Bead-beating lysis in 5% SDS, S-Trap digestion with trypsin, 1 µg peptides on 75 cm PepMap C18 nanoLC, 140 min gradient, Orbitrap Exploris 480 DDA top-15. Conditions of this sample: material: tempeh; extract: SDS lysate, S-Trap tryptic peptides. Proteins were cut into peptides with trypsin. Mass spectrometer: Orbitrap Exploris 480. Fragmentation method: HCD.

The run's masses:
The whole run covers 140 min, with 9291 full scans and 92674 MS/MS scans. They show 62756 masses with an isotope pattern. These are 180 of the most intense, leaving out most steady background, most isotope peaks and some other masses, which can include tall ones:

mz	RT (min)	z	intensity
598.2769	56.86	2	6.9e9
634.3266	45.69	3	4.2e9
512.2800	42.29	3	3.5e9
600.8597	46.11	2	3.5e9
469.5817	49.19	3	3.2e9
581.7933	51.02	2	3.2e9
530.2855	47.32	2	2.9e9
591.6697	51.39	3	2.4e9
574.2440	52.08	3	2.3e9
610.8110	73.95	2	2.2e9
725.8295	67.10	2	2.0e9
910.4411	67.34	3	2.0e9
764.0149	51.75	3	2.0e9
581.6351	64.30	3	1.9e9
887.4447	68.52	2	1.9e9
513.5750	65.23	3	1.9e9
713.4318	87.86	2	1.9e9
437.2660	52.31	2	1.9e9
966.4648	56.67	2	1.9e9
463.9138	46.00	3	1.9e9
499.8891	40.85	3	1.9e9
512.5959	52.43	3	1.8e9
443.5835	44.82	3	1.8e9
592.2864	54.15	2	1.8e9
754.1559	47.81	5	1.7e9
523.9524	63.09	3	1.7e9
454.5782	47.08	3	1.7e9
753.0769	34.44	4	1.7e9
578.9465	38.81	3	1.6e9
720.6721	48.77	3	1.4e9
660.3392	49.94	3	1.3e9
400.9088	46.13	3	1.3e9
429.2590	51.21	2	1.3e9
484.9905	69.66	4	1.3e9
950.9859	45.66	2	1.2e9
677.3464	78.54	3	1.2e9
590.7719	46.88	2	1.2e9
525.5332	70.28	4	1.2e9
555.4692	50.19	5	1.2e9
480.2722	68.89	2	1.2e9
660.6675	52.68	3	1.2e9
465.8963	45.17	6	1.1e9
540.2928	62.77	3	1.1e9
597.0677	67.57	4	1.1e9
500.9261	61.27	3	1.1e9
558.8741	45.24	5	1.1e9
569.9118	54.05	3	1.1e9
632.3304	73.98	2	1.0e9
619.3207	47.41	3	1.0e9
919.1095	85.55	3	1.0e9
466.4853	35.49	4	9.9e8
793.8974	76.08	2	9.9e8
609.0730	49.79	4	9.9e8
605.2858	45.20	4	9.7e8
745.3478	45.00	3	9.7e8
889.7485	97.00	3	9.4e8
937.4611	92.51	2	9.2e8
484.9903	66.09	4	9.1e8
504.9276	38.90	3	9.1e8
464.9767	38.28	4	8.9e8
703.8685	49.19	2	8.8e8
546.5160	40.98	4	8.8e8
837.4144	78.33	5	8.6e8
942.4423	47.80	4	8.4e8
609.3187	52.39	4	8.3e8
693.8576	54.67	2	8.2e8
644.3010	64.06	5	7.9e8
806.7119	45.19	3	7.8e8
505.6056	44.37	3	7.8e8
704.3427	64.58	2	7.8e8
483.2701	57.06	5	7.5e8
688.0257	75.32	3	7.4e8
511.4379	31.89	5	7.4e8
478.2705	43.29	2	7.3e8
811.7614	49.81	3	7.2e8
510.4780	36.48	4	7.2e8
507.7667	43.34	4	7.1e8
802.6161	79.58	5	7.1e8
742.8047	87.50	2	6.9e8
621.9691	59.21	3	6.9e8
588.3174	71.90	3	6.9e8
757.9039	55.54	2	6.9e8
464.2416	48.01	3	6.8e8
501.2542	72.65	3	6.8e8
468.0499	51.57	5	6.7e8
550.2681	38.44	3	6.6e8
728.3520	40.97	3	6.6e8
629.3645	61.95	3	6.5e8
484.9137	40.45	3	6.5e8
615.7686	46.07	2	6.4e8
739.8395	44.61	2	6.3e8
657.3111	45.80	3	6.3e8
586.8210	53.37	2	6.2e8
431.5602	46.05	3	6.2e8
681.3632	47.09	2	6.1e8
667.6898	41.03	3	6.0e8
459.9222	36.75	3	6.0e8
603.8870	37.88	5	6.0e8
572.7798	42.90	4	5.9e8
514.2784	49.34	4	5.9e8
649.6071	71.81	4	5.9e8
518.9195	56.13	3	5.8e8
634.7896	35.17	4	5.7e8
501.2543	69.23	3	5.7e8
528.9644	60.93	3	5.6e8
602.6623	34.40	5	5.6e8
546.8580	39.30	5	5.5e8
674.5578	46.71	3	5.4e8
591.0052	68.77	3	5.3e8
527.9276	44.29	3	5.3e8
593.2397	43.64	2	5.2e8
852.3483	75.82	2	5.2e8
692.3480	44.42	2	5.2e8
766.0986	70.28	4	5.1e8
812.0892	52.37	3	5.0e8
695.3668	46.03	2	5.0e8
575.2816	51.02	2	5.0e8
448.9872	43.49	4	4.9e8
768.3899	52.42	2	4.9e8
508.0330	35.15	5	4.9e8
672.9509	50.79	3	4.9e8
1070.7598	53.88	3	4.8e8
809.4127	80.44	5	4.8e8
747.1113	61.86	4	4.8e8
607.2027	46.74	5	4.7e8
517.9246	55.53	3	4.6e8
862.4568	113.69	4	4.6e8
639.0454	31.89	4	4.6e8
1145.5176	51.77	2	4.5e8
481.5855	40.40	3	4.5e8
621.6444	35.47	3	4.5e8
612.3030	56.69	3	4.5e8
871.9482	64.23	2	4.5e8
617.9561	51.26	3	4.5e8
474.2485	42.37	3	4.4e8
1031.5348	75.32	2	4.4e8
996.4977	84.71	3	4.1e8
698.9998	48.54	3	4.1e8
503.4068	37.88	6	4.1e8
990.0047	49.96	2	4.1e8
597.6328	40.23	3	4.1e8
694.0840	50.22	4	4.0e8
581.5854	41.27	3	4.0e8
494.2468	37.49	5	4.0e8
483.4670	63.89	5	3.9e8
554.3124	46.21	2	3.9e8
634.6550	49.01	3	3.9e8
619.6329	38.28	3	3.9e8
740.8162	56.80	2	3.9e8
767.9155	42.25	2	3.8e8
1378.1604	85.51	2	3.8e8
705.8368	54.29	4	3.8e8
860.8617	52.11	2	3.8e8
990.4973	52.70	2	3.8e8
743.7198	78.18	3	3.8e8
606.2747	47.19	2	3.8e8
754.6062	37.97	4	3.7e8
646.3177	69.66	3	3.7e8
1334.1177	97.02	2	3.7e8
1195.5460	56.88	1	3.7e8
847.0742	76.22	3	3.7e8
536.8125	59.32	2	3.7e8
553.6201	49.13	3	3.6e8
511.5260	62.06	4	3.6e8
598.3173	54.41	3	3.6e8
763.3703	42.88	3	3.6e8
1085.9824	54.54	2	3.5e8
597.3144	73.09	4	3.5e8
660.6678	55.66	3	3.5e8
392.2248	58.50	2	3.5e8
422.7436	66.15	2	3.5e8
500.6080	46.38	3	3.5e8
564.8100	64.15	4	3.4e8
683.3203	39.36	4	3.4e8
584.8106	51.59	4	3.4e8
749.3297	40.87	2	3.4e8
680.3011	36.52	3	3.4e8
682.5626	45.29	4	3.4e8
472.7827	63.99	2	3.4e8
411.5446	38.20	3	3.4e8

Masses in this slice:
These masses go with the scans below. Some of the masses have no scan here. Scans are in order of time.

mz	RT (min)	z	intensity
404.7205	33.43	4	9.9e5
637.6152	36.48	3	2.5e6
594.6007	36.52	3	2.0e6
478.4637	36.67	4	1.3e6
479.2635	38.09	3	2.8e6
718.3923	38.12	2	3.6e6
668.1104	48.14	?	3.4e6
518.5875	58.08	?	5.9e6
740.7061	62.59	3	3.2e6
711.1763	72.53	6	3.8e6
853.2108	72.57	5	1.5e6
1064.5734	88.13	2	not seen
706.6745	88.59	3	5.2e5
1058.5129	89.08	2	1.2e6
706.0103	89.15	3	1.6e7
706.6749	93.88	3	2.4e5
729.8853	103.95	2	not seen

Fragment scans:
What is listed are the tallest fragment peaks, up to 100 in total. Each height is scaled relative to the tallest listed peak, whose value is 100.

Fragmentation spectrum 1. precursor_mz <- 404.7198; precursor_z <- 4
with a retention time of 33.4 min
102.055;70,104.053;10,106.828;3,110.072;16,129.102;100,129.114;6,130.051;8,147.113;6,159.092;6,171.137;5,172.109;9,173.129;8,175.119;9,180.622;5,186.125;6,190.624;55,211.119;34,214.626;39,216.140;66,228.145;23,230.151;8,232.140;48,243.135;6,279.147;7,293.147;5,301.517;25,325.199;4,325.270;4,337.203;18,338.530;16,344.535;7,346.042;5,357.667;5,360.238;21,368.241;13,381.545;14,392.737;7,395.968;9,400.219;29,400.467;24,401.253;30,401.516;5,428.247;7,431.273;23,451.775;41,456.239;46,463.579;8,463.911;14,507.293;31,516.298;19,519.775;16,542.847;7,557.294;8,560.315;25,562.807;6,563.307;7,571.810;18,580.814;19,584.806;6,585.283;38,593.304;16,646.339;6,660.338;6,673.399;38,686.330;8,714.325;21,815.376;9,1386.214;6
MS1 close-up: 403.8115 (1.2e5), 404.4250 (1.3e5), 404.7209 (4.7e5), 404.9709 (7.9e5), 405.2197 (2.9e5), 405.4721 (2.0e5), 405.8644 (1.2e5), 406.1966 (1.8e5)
Annotation:
- 175.119: y1
- 232.140: y2
- 360.238: y3
- 180.622: y3(2+)
- 431.273: y4
- 216.140: y4(2+)
- 560.315: y5
- 673.399: y6
- 337.203: y6(2+)
- 401.253: y7(2+)
- 451.775: y8(2+)
- 301.517: y8(3+)
- 516.298: y9(2+)
- 344.535: y9(3+)
- 580.814: y10(2+)
- 646.339: y11(2+)
- 463.579: y12(3+)
- 228.145: b2
- 325.199: b3
- 456.239: b4
- 585.283: b5
- 293.147: b5(2+)
- 714.325: b6
- 357.667: b6(2+)
- 815.376: b7
- 593.304: b10(2+)
- 172.109: y3-NH3(2+)
- 392.737: y7-NH3(2+)
- 507.293: y9-H2O(2+)
- 571.810: y10-H2O(2+)
- 211.119: b2-NH3
- 519.775: b9-H2O(2+)
- 428.247: a4
- 686.330: a6
- 400.219: prec-H2O(4+)
- 400.467: prec-NH3(4+)
- 186.125: int(KG)
- 230.151: int(TK)
- 243.135: int(LE)
- 102.055: imm. E
- 104.053: imm. M
- 129.114: imm. R
Call: ARPMEETKLEAKGR, almost certain

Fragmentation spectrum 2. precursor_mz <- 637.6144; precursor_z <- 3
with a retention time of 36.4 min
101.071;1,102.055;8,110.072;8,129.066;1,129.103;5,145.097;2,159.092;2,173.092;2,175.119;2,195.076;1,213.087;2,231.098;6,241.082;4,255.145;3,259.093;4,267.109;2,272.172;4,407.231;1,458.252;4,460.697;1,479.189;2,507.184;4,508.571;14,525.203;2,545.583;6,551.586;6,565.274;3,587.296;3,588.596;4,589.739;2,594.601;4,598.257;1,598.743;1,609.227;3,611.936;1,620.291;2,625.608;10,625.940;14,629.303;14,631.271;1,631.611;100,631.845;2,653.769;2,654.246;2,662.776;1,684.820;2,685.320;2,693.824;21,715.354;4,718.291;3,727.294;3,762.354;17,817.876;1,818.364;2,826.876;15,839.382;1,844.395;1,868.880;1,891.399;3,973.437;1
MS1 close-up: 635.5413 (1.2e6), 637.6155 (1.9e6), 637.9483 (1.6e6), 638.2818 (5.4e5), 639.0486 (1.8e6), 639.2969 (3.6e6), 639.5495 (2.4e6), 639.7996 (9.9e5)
Annotation:
- 175.119: y1
- 272.172: y2
- 458.252: y3
- 587.296: y4
- 715.354: y5
- 844.395: y6
- 973.437: y7
- 565.274: y8(2+)
- 629.303: y9(2+)
- 693.824: y10(2+)
- 762.354: y11(2+)
- 508.571: y11(3+)
- 826.876: y12(2+)
- 551.586: y12(3+)
- 891.399: y13(2+)
- 594.601: y13(3+)
- 259.093: b2
- 598.743: b9(2+)
- 662.776: b10(2+)
- 727.294: b11(2+)
- 255.145: y2-NH3
- 684.820: y10-H2O(2+)
- 817.876: y12-H2O(2+)
- 818.364: y12-NH3(2+)
- 241.082: b2-H2O
- 507.184: b4-H2O
- 460.697: b7-H2O(2+)
- 589.739: b9-H2O(2+)
- 653.769: b10-H2O(2+)
- 718.291: b11-H2O(2+)
- 102.055: a1
- 231.098: a2
- 631.611: prec-H2O(3+)
- 267.109: int(EH)
- 101.071: imm. Q
- 110.072: imm. H
- 159.092: imm. W
- 685.320: y10-H2O(2+) iso1
Call: EEEHEQREEQEWPR, almost certain

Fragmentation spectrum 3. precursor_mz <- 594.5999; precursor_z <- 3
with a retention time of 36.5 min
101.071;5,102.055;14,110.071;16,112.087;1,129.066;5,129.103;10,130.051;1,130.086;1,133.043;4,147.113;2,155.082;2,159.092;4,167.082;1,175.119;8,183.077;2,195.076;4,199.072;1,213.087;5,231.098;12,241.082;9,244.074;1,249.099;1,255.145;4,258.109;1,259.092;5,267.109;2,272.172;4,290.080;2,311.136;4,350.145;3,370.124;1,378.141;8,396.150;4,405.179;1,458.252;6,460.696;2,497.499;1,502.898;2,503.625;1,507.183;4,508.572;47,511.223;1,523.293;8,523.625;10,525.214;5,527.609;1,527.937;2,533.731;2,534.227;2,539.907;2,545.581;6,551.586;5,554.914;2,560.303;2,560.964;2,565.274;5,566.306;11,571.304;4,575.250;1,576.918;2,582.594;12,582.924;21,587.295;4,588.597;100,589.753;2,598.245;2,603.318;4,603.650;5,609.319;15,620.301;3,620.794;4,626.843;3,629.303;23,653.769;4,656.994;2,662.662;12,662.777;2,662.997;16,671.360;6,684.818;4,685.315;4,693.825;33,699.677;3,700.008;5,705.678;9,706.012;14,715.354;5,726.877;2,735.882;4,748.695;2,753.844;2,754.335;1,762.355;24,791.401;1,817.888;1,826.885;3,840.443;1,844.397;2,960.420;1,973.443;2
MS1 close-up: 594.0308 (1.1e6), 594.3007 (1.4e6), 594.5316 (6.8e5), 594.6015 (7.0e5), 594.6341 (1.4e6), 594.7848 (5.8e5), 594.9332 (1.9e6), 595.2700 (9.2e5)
Relative to scan 2, this peptide measures about 129.04 Da lighter. The two peak together, so the shorter may have broken off the longer in the ion source. Shared peaks include that scan's y7, y8(2+), y9(2+), y10(2+), y11(2+), y11(3+), y12(2+) and y12(3+). Shifted by that mass, divided by the ion's charge: scan 2's b9(2+) to 534.227 (b8(2+) here), b11(2+) to 662.777 (b10(2+) here).
Annotation:
- 175.119: y1
- 272.172: y2
- 458.252: y3
- 587.295: y4
- 715.354: y5
- 844.397: y6
- 973.443: y7
- 565.274: y8(2+)
- 629.303: y9(2+)
- 693.825: y10(2+)
- 762.355: y11(2+)
- 508.572: y11(3+)
- 826.885: y12(2+)
- 551.586: y12(3+)
- 259.092: b2
- 396.150: b3
- 405.179: b6(2+)
- 534.227: b8(2+)
- 662.777: b10(2+)
- 255.145: y2-NH3
- 620.301: y9-H2O(2+)
- 620.794: y9-NH3(2+)
- 684.818: y10-H2O(2+)
- 685.315: y10-NH3(2+)
- 753.844: y11-NH3(2+)
- 241.082: b2-H2O
- 378.141: b3-H2O
- 507.183: b4-H2O
- 460.696: b7-H2O(2+)
- 525.214: b8-H2O(2+)
- 653.769: b10-H2O(2+)
- 102.055: a1
- 231.098: a2
- 588.597: prec-H2O(3+)
- 249.099: int(EH-H2O)
- 258.109: int(EQ)
- 267.109: int(EH)
- 101.071: imm. Q
- 110.071: imm. H
- 112.087: imm. R-NH3
- 159.092: imm. W
Call: EEHEQREEQEWPR, almost certain

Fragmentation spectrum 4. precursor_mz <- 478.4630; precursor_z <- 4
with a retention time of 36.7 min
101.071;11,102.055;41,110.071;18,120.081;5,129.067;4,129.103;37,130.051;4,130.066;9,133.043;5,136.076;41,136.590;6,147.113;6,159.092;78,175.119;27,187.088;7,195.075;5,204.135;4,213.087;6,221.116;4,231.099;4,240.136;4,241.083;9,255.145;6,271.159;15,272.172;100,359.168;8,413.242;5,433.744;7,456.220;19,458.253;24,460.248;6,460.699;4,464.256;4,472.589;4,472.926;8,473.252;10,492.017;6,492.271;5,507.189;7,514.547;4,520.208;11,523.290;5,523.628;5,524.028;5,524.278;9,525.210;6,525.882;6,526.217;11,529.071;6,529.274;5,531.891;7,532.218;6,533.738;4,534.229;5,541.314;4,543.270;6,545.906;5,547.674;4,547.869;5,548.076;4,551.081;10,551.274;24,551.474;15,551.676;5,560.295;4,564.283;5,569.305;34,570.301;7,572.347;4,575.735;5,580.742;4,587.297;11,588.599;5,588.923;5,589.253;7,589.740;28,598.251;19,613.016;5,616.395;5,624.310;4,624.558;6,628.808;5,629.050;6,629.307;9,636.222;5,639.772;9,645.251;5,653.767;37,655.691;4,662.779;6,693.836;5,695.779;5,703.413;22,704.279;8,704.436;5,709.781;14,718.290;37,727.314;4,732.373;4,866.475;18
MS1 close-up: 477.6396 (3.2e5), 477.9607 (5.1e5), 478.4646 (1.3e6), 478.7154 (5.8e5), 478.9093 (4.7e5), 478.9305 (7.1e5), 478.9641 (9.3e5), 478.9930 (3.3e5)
The same neutral mass as scan 2, in a different charge state and at about the same time. Recurring here: that scan's b10(2+), y1, y2, y3, y4, y9(2+) and y10(2+).
Annotation:
- 175.119: y1
- 272.172: y2
- 136.590: y2(2+)
- 458.253: y3
- 587.297: y4
- 629.307: y9(2+)
- 693.836: y10(2+)
- 534.229: b8(2+)
- 662.779: b10(2+)
- 255.145: y2-NH3
- 221.116: y3-NH3(2+)
- 241.083: b2-H2O
- 507.189: b4-H2O
- 636.222: b5-H2O
- 460.699: b7-H2O(2+)
- 589.740: b9-H2O(2+)
- 653.767: b10-H2O(2+)
- 718.290: b11-H2O(2+)
- 102.055: a1
- 231.099: a2
- 551.274: int(HEQR)
- 101.071: imm. Q
- 110.071: imm. H
- 159.092: imm. W
Call: EEEHEQREEQEWPR, almost certain

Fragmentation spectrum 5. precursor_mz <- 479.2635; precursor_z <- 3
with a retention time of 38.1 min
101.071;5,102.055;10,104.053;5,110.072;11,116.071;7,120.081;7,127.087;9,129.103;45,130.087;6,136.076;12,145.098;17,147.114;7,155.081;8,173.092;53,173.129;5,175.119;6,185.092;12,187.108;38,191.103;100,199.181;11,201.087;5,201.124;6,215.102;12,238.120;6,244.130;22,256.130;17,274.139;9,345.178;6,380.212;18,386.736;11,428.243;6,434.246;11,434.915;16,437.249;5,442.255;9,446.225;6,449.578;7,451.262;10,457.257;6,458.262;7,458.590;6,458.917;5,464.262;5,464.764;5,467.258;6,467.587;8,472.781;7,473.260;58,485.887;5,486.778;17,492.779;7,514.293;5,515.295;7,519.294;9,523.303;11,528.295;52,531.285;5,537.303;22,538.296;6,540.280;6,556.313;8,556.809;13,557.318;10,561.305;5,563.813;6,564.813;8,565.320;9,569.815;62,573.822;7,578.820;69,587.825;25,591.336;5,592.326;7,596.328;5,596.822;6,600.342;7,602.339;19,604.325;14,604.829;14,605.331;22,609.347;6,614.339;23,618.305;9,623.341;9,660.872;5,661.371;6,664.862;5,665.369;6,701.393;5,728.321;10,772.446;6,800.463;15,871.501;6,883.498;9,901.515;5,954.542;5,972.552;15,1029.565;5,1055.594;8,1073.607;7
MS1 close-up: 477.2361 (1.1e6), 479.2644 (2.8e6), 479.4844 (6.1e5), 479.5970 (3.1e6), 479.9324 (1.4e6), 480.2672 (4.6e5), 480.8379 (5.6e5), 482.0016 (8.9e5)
Annotation:
- 191.103: y2
- 660.872: y13(2+)
- 215.102: b2
- 600.342: b5
- 701.393: b6
- 800.463: b7
- 901.515: b8
- 451.262: b8(2+)
- 972.552: b9
- 486.778: b9(2+)
- 1073.607: b10
- 537.303: b10(2+)
- 587.825: b11(2+)
- 623.341: b12(2+)
- 173.092: y2-H2O
- 244.130: y3-H2O
- 345.178: y4-H2O
- 446.225: y5-H2O
- 618.305: y7-H2O
- 538.296: y11-H2O(2+)
- 602.339: y12-H2O(2+)
- 883.498: b8-H2O
- 442.255: b8-H2O(2+)
- 954.542: b9-H2O
- 1055.594: b10-H2O
- 528.295: b10-H2O(2+)
- 578.820: b11-H2O(2+)
- 614.339: b12-H2O(2+)
- 664.862: b13-H2O(2+)
- 187.108: a2
- 473.260: prec-H2O(3+)
- 173.129: int(TV-CO)
- 201.124: int(TV)
- 256.130: int(TAT-H2O)
- 274.139: int(TAT)
- 661.371: y13(2+) iso1
- 665.369: b13-H2O(2+) iso1
Call: DVKRTTVTATTATA, almost certain

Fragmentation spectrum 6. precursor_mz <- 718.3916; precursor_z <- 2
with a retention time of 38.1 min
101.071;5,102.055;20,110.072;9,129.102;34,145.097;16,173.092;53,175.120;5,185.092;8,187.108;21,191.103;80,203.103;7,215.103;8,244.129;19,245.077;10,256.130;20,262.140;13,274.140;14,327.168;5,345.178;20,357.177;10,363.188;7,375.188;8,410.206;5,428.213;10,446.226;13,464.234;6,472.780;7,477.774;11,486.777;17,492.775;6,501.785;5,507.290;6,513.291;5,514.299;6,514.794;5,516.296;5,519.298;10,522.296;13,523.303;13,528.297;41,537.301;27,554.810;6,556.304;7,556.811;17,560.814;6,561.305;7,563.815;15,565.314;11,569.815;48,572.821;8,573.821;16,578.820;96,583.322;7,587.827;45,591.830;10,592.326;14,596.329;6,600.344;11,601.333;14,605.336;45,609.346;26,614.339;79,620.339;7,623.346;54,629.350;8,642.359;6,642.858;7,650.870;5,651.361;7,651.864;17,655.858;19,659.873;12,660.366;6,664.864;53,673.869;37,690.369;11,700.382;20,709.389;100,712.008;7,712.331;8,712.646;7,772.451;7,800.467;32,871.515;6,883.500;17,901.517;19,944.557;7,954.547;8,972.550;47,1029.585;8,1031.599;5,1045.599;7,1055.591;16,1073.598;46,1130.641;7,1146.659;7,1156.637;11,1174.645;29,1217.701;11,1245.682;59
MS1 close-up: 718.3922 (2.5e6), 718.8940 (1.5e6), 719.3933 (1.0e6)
The same neutral mass as scan 5, in a different charge state and at about the same time. The peaks in common include scan 5's b8, b9, b9(2+), b10, b10(2+), b11(2+), b12(2+) and y2.
Annotation:
- 191.103: y2
- 262.140: y3
- 363.188: y4
- 464.234: y5
- 215.103: b2
- 600.344: b5
- 800.467: b7
- 901.517: b8
- 972.550: b9
- 486.777: b9(2+)
- 1073.598: b10
- 537.301: b10(2+)
- 1174.645: b11
- 587.827: b11(2+)
- 1245.682: b12
- 623.346: b12(2+)
- 673.869: b13(2+)
- 173.092: y2-H2O
- 244.129: y3-H2O
- 345.178: y4-H2O
- 446.226: y5-H2O
- 583.322: b5-NH3
- 883.500: b8-H2O
- 954.547: b9-H2O
- 477.774: b9-H2O(2+)
- 1055.591: b10-H2O
- 528.297: b10-H2O(2+)
- 1156.637: b11-H2O
- 578.820: b11-H2O(2+)
- 614.339: b12-H2O(2+)
- 664.864: b13-H2O(2+)
- 187.108: a2
- 944.557: a9
- 1045.599: a10
- 709.389: prec-H2O(2+)
- 185.092: int(TT-H2O)
- 203.103: int(TT)
- 256.130: int(TAT-H2O)
- 274.140: int(TAT)
- 375.188: int(TATT)
Call: DVKRTTVTATTATA, almost certain

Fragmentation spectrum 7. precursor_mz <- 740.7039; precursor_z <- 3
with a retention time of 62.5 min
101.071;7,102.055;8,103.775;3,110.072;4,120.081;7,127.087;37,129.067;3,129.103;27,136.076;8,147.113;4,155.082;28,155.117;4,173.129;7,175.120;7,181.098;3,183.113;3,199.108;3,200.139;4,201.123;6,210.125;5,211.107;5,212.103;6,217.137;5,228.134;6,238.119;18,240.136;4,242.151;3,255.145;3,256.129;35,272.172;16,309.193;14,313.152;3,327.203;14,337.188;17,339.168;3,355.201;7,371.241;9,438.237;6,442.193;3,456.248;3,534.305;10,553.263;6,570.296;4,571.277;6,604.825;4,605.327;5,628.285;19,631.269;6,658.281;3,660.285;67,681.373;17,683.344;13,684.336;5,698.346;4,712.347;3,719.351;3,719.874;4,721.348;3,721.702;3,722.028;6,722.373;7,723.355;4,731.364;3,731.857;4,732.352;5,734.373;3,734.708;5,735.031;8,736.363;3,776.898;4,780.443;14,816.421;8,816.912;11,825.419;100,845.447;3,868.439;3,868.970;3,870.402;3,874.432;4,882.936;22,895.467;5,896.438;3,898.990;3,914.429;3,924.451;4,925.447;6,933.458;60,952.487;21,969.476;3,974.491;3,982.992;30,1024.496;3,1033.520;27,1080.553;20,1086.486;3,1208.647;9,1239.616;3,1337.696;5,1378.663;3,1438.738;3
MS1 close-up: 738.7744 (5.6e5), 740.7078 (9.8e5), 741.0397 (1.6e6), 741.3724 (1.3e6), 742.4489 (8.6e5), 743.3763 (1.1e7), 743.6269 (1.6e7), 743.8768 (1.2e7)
Annotation:
- 175.120: y1
- 272.172: y2
- 371.241: y3
- 534.305: y4
- 681.373: y5
- 780.443: y6
- 895.467: y7
- 952.487: y8
- 1080.553: y9
- 1208.647: y10
- 604.825: y10(2+)
- 1337.696: y11
- 1438.738: y12
- 719.874: y12(2+)
- 776.898: y13(2+)
- 825.419: y14(2+)
- 882.936: y15(2+)
- 933.458: y16(2+)
- 982.992: y17(2+)
- 1033.520: y18(2+)
- 721.702: y19(3+)
- 155.082: b2
- 256.129: b3
- 355.201: b4
- 456.248: b5
- 571.277: b6
- 925.447: b17(2+)
- 255.145: y2-NH3
- 816.421: y14-H2O(2+)
- 816.912: y14-NH3(2+)
- 874.432: y15-NH3(2+)
- 924.451: y16-H2O(2+)
- 974.491: y17-NH3(2+)
- 238.119: b3-H2O
- 337.188: b4-H2O
- 438.237: b5-H2O
- 553.263: b6-H2O
- 127.087: a2
- 228.134: a3
- 327.203: a4
- 734.708: prec-H2O(3+)
- 735.031: prec-NH3(3+)
- 173.129: int(TV-CO)
- 181.098: int(PT-H2O)
- 183.113: int(TV-H2O)
- 199.108: int(PT)
- 201.123: int(TV)
- 212.103: int(PN)
- 313.152: int(PNT)
- 442.193: int(PNTE)
- 698.346: int(PNTEKQ)
- 101.071: imm. Q
- 102.055: imm. E
- 120.081: imm. F
- 136.076: imm. Y
- 605.327: y10(2+) iso1
Call: GPTVTDPNTEKQGDVFYVPR, more likely than not

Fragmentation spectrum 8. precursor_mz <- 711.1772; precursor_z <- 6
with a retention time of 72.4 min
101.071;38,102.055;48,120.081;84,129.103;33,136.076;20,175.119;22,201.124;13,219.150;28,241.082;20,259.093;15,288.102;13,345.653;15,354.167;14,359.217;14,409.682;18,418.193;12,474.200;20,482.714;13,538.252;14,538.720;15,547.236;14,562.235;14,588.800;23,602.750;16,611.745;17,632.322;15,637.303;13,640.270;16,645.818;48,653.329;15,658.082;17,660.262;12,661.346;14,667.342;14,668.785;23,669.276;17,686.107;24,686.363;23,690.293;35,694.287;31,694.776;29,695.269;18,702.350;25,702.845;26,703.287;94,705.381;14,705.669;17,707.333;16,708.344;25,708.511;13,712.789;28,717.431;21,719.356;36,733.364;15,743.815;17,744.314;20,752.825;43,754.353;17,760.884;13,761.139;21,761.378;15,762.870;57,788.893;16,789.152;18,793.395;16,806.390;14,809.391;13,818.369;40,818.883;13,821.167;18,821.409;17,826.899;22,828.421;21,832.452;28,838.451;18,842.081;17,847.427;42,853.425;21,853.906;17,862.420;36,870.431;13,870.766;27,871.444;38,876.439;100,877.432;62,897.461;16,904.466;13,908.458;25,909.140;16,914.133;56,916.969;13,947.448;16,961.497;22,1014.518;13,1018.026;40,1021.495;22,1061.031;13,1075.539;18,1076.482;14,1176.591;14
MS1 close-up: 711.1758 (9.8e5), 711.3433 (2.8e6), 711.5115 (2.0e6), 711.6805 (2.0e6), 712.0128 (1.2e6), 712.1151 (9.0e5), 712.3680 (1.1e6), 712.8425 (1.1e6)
Annotation:
- 175.119: y1
- 717.431: y6
- 359.217: y6(2+)
- 832.452: y7
- 961.497: y8
- 1075.539: y9
- 1176.591: y10
- 588.800: y10(2+)
- 645.818: y11(2+)
- 719.356: y12(2+)
- 762.870: y13(2+)
- 826.899: y14(2+)
- 862.420: y15(2+)
- 1061.031: y18(2+)
- 828.421: y21(3+)
- 847.427: y22(3+)
- 876.439: y23(3+)
- 914.133: y24(3+)
- 707.333: b6
- 354.167: b6(2+)
- 418.193: b7(2+)
- 482.714: b8(2+)
- 547.236: b9(2+)
- 640.270: b11(2+)
- 668.785: b12(2+)
- 818.369: b15(2+)
- 809.391: b22(3+)
- 870.766: b24(3+)
- 637.303: y11-NH3(2+)
- 754.353: y13-NH3(2+)
- 853.425: y15-H2O(2+)
- 853.906: y15-NH3(2+)
- 562.235: b5-NH3
- 690.293: b6-NH3
- 345.653: b6-NH3(2+)
- 409.682: b7-NH3(2+)
- 474.200: b8-NH3(2+)
- 538.720: b9-NH3(2+)
- 602.750: b10-H2O(2+)
- 660.262: b12-NH3(2+)
- 703.287: b13-H2O(2+)
- 752.825: b14-H2O(2+)
- 101.071: a1
- 708.344: prec-NH3(6+)
- 201.124: int(LS)
- 241.082: int(EE-H2O)
- 259.093: int(EE)
- 102.055: imm. E
- 120.081: imm. F
- 708.511: prec-NH3(6+) iso1
Call: QGQHQQQEEEGGSVLSGFSKHFLAQSFNTNEDTAEKLR, almost certain

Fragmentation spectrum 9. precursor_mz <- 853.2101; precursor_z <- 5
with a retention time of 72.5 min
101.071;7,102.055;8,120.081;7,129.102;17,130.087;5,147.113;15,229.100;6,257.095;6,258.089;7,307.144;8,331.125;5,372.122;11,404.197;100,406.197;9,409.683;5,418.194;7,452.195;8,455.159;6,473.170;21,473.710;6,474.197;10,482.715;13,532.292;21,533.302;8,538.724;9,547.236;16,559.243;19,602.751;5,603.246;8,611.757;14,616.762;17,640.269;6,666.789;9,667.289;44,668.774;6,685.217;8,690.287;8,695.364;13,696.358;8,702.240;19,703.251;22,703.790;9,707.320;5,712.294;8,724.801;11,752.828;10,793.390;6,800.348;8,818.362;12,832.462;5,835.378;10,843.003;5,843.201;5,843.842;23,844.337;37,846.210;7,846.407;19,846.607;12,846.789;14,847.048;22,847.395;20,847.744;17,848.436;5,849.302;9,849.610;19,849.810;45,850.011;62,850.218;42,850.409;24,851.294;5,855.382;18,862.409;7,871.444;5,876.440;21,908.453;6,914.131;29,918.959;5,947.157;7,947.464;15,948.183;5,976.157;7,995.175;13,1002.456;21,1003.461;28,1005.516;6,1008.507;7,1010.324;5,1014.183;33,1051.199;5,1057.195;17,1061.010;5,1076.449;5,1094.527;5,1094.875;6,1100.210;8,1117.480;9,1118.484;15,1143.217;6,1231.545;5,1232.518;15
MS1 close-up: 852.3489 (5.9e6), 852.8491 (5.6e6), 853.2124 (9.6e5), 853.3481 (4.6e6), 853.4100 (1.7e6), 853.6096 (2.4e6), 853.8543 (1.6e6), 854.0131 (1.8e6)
Same neutral mass as scan 8, at another charge and at about the same time. The peaks in common include scan 8's b11(2+), b12(2+), b15(2+), y7, y15(2+), y18(2+), y23(3+) and y24(3+).
Annotation:
- 832.462: y7
- 862.409: y15(2+)
- 918.959: y16(2+)
- 1061.010: y18(2+)
- 876.440: y23(3+)
- 914.131: y24(3+)
- 947.157: y25(3+)
- 976.157: y26(3+)
- 995.175: y27(3+)
- 1014.183: y28(3+)
- 1057.195: y29(3+)
- 1100.210: y30(3+)
- 1143.217: y31(3+)
- 707.320: b6
- 835.378: b7
- 418.194: b7(2+)
- 482.715: b8(2+)
- 547.236: b9(2+)
- 611.757: b10(2+)
- 640.269: b11(2+)
- 668.774: b12(2+)
- 712.294: b13(2+)
- 818.362: b15(2+)
- 690.287: b6-NH3
- 409.683: b7-NH3(2+)
- 473.710: b8-H2O(2+)
- 474.197: b8-NH3(2+)
- 1076.449: b9-NH3
- 538.724: b9-NH3(2+)
- 602.751: b10-H2O(2+)
- 603.246: b10-NH3(2+)
- 703.790: b13-NH3(2+)
- 752.828: b14-H2O(2+)
- 101.071: a1
- 849.610: prec-H2O(5+)
- 849.810: prec-NH3(5+)
- 331.125: int(EGGS)
- 102.055: imm. E
- 120.081: imm. F
- 850.011: prec-NH3(5+) iso1
- 850.218: prec-NH3(5+) iso2
Call: QGQHQQQEEEGGSVLSGFSKHFLAQSFNTNEDTAEKLR, highly likely

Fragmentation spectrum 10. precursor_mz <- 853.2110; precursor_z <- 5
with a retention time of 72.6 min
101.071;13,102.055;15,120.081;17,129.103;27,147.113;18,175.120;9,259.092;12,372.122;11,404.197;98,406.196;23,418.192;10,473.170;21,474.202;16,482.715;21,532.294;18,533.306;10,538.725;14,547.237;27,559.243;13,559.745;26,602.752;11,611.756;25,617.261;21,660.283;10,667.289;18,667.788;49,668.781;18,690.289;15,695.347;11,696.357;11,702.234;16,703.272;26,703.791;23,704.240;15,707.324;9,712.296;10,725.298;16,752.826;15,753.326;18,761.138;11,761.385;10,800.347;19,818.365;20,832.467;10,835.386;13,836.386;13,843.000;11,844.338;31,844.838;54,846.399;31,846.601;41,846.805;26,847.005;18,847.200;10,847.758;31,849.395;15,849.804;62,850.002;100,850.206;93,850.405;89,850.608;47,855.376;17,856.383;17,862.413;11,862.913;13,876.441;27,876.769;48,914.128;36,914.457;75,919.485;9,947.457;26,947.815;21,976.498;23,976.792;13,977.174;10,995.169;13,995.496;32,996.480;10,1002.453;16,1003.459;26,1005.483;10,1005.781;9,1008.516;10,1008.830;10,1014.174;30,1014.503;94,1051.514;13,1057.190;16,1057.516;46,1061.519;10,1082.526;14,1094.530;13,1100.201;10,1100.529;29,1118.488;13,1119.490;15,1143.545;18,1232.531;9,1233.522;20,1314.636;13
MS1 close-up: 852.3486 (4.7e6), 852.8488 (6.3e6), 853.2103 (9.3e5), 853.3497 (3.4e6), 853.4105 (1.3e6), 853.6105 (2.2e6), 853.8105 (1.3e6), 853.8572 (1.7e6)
The same neutral mass as scan 8, at another charge and at about the same time. Shared peaks include that scan's b9(2+), b12(2+), b15(2+), y1, y7, y15(2+), y23(3+) and y24(3+).
Annotation:
- 175.120: y1
- 832.467: y7
- 862.413: y15(2+)
- 876.441: y23(3+)
- 914.128: y24(3+)
- 995.169: y27(3+)
- 1014.174: y28(3+)
- 1057.190: y29(3+)
- 1100.201: y30(3+)
- 707.324: b6
- 835.386: b7
- 418.192: b7(2+)
- 482.715: b8(2+)
- 547.237: b9(2+)
- 611.756: b10(2+)
- 668.781: b12(2+)
- 712.296: b13(2+)
- 818.365: b15(2+)
- 1057.516: y9-H2O
- 690.289: b6-NH3
- 474.202: b8-NH3(2+)
- 538.725: b9-NH3(2+)
- 602.752: b10-H2O(2+)
- 703.791: b13-NH3(2+)
- 752.826: b14-H2O(2+)
- 753.326: b14-NH3(2+)
- 101.071: a1
- 849.804: prec-NH3(5+)
- 102.055: imm. E
- 120.081: imm. F
- 836.386: b7 iso1
- 850.002: prec-NH3(5+) iso1
- 850.206: prec-NH3(5+) iso2
- 850.405: prec-NH3(5+) iso3
- 862.913: y15(2+) iso1
- 876.769: y23(3+) iso1
- 914.457: y24(3+) iso1
- 995.496: y27(3+) iso1
- 1014.503: y28(3+) iso1
- 1100.529: y30(3+) iso1
Call: QGQHQQQEEEGGSVLSGFSKHFLAQSFNTNEDTAEKLR, highly likely

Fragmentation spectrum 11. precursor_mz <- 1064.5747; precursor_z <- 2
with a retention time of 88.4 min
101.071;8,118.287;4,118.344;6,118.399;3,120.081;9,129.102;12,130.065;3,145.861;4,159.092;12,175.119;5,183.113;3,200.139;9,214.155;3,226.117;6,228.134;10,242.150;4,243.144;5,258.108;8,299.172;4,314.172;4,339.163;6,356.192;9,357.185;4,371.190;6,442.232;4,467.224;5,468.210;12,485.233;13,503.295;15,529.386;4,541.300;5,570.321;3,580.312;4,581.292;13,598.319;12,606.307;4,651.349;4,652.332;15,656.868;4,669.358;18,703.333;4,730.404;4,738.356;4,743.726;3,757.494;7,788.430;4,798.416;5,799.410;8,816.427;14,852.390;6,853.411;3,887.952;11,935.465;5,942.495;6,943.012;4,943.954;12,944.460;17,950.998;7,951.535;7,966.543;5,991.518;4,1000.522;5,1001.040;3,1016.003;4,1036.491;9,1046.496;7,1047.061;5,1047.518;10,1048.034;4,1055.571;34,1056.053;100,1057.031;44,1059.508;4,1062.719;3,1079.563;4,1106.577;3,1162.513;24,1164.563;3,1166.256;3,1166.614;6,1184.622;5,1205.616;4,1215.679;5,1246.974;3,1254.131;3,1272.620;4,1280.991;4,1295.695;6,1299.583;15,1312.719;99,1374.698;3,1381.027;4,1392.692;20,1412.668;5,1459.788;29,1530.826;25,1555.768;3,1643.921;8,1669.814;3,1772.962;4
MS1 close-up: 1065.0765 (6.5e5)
Annotation:
- 529.386: y4
- 757.494: y6
- 1215.679: y11
- 1312.719: y12
- 656.868: y12(2+)
- 1459.788: y13
- 730.404: y13(2+)
- 1530.826: y14
- 1643.921: y15
- 1772.962: y16
- 950.998: y17(2+)
- 228.134: b2
- 356.192: b3
- 485.233: b4
- 598.319: b5
- 669.358: b6
- 816.427: b7
- 991.518: b18(2+)
- 129.102: y1-H2O
- 1295.695: y12-NH3
- 942.495: y17-NH3(2+)
- 339.163: b3-NH3
- 467.224: b4-H2O
- 468.210: b4-NH3
- 580.312: b5-H2O
- 581.292: b5-NH3
- 651.349: b6-H2O
- 652.332: b6-NH3
- 798.416: b7-H2O
- 799.410: b7-NH3
- 101.071: a1
- 200.139: a2
- 570.321: a5
- 788.430: a7
- 1055.571: prec-H2O(2+)
- 1056.053: prec-NH3(2+)
- 258.108: int(QE)
- 314.172: int(ELA)
- 371.190: int(QEL)
- 442.232: int(QELA)
- 120.081: imm. F
Call: QVQELAFPGSAQDVERLLK, almost certain

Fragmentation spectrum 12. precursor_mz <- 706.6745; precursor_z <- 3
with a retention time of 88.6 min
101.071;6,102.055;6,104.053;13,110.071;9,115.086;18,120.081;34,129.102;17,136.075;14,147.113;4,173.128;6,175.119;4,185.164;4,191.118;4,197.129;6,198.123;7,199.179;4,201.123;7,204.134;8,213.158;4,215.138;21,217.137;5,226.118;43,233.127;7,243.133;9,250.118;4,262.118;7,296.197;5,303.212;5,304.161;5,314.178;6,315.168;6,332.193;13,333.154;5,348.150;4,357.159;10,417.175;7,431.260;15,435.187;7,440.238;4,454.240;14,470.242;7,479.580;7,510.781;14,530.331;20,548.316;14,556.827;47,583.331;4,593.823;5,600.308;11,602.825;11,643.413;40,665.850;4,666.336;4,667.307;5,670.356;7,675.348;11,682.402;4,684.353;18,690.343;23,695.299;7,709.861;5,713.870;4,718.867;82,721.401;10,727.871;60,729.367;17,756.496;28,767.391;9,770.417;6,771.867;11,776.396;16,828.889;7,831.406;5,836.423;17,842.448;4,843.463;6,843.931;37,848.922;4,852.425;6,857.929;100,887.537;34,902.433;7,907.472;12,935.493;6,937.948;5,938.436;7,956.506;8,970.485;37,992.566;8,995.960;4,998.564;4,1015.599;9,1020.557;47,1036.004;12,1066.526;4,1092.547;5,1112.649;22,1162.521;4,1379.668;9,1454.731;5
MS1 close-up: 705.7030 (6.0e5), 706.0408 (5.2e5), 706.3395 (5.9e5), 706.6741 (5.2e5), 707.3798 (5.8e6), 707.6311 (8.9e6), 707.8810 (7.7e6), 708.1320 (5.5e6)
Annotation:
- 147.113: y1
- 303.212: y2
- 721.401: y6
- 836.423: y7
- 935.493: y8
- 1066.526: y9
- 1379.668: y12
- 690.343: y12(2+)
- 771.867: y13(2+)
- 828.889: y14(2+)
- 902.433: y15(2+)
- 937.948: y16(2+)
- 243.133: b2
- 129.102: y1-H2O
- 102.055: a1
- 215.138: a2
- 104.053: imm. M
- 120.081: imm. F
- 136.075: imm. Y
Call: ELAFNYPSEMVN[+0.9840]GVFDRK picked at isotope +1, more likely than not

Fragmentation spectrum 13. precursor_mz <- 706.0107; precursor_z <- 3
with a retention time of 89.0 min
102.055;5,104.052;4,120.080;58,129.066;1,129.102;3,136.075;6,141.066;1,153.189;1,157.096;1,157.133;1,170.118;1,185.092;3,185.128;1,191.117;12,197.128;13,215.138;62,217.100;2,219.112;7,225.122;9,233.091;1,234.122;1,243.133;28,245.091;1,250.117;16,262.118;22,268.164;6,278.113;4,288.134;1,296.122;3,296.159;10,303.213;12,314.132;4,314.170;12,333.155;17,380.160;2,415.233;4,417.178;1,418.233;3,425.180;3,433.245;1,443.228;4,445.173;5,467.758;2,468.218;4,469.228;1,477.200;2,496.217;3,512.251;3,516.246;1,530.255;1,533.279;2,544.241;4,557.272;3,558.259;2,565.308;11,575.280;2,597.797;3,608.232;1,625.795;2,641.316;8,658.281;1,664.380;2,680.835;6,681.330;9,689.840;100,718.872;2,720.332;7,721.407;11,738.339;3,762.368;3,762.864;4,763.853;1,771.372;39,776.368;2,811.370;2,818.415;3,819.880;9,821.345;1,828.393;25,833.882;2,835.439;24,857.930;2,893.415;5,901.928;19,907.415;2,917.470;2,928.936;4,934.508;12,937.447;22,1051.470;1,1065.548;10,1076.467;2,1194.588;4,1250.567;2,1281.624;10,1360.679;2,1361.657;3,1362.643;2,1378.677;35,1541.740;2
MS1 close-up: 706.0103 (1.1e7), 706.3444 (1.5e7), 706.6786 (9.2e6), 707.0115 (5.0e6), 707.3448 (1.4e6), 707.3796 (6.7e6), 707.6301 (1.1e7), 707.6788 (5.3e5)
Annotation:
- 303.213: y2
- 565.308: y4
- 664.380: y5
- 835.439: y7
- 934.508: y8
- 467.758: y8(2+)
- 1065.548: y9
- 533.279: y9(2+)
- 1194.588: y10
- 597.797: y10(2+)
- 1281.624: y11
- 641.316: y11(2+)
- 1378.677: y12
- 689.840: y12(2+)
- 1541.740: y13
- 771.372: y13(2+)
- 828.393: y14(2+)
- 901.928: y15(2+)
- 937.447: y16(2+)
- 243.133: b2
- 314.170: b3
- 575.280: b5
- 738.339: b6
- 1051.470: b9
- 129.102: y1-H2O
- 818.415: y7-NH3
- 1361.657: y12-NH3
- 680.835: y12-H2O(2+)
- 681.330: y12-NH3(2+)
- 762.368: y13-H2O(2+)
- 762.864: y13-NH3(2+)
- 819.880: y14-NH3(2+)
- 893.415: y15-NH3(2+)
- 928.936: y16-NH3(2+)
- 225.122: b2-H2O
- 296.159: b3-H2O
- 443.228: b4-H2O
- 557.272: b5-H2O
- 558.259: b5-NH3
- 720.332: b6-H2O
- 102.055: a1
- 215.138: a2
- 157.096: int(GV)
- 157.133: int(LA-CO)
- 185.092: int(PS)
- 185.128: int(LA)
- 191.117: int(AF-CO)
- 219.112: int(AF)
- 234.122: int(FN-CO)
- 250.117: int(NY-CO)
- 262.118: int(FN)
- 278.113: int(NY)
- 296.122: int(PSE-H2O)
- 314.132: int(PSE)
- 333.155: int(AFN)
- 425.180: int(FNY)
- 445.173: int(PSEM)
- 477.200: int(YPSE)
- 496.217: int(AFNY)
- 544.241: int(PSEMV)
- 658.281: int(PSEMVN)
- 104.052: imm. M
- 120.080: imm. F
- 136.075: imm. Y
Call: ELAFNYPSEMVNGVFDRK, almost certain

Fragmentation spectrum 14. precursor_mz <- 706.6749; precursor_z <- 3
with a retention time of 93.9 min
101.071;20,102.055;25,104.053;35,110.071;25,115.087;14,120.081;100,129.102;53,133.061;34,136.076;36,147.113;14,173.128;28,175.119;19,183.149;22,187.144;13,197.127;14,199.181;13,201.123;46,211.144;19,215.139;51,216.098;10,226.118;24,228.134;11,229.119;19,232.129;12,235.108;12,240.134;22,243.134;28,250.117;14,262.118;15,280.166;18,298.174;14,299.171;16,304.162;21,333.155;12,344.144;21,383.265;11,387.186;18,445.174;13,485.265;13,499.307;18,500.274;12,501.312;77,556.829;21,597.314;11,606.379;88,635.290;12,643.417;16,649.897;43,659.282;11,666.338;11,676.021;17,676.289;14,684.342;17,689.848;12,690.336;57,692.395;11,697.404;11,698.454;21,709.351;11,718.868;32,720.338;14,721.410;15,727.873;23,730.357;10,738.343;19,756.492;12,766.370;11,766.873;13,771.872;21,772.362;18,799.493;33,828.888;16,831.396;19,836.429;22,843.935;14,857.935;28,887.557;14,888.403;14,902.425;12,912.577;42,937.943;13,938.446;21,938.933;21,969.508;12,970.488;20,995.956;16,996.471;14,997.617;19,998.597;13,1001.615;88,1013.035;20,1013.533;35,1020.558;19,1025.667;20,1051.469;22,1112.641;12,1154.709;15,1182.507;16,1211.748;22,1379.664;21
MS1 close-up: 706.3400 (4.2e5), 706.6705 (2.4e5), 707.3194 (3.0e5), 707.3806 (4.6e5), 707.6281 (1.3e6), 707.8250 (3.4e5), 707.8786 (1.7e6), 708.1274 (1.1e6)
Annotation: nothing assigned
Call: unidentified

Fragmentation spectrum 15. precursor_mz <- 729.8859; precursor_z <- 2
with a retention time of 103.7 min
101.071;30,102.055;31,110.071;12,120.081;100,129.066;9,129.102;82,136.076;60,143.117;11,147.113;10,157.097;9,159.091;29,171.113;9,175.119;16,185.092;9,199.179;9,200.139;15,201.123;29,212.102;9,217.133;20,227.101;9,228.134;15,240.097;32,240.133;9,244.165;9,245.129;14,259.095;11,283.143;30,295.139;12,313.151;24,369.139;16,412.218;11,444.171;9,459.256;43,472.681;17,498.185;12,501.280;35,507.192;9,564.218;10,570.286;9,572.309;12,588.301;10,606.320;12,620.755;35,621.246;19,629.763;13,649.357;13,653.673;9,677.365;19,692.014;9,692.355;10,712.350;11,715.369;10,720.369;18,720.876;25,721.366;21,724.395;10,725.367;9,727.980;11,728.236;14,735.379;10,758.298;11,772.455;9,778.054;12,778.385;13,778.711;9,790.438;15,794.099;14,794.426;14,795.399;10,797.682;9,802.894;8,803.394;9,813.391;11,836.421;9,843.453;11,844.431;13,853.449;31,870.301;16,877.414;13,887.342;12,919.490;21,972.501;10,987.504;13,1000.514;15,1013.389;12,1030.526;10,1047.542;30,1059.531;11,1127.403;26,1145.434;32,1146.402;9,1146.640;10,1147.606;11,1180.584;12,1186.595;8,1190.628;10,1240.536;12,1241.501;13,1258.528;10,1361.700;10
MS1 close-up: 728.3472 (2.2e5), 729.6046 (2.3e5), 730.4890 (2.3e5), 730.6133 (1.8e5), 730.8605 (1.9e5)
Annotation:
- 147.113: y1
- 459.256: y5
- 606.320: y6
- 677.365: y7
- 790.438: y8
- 919.490: y9
- 1047.542: y10
- 1361.700: y13
- 185.092: b2
- 313.151: b3
- 412.218: b4
- 853.449: b8
- 1000.514: b9
- 129.102: y1-H2O
- 200.139: y2-H2O
- 201.123: y2-NH3
- 1030.526: y10-NH3
- 295.139: b3-H2O
- 836.421: b8-NH3
- 157.097: a2
- 720.876: prec-H2O(2+)
- 721.366: prec-NH3(2+)
- 101.071: imm. Q
- 102.055: imm. E
- 120.081: imm. F
Call: PSQVQELAFPGSAK, almost certain

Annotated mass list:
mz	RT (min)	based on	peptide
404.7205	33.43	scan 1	ARPMEETKLEAKGR
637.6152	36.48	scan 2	EEEHEQREEQEWPR
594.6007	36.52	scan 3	EEHEQREEQEWPR
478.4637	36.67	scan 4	EEEHEQREEQEWPR
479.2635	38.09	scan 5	DVKRTTVTATTATA
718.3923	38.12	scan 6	DVKRTTVTATTATA
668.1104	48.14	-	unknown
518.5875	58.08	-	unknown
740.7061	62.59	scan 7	GPTVTDPNTEKQGDVFYVPR (uncertain)
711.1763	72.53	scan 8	QGQHQQQEEEGGSVLSGFSKHFLAQSFNTNEDTAEKLR
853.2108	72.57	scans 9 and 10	QGQHQQQEEEGGSVLSGFSKHFLAQSFNTNEDTAEKLR
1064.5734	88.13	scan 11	QVQELAFPGSAQDVERLLK
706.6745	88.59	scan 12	ELAFNYPSEMVN[+0.9840]GVFDRK picked at isotope +1 (uncertain)
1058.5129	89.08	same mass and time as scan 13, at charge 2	ELAFNYPSEMVNGVFDRK
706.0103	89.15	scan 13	ELAFNYPSEMVNGVFDRK
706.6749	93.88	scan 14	unknown
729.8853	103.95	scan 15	PSQVQELAFPGSAK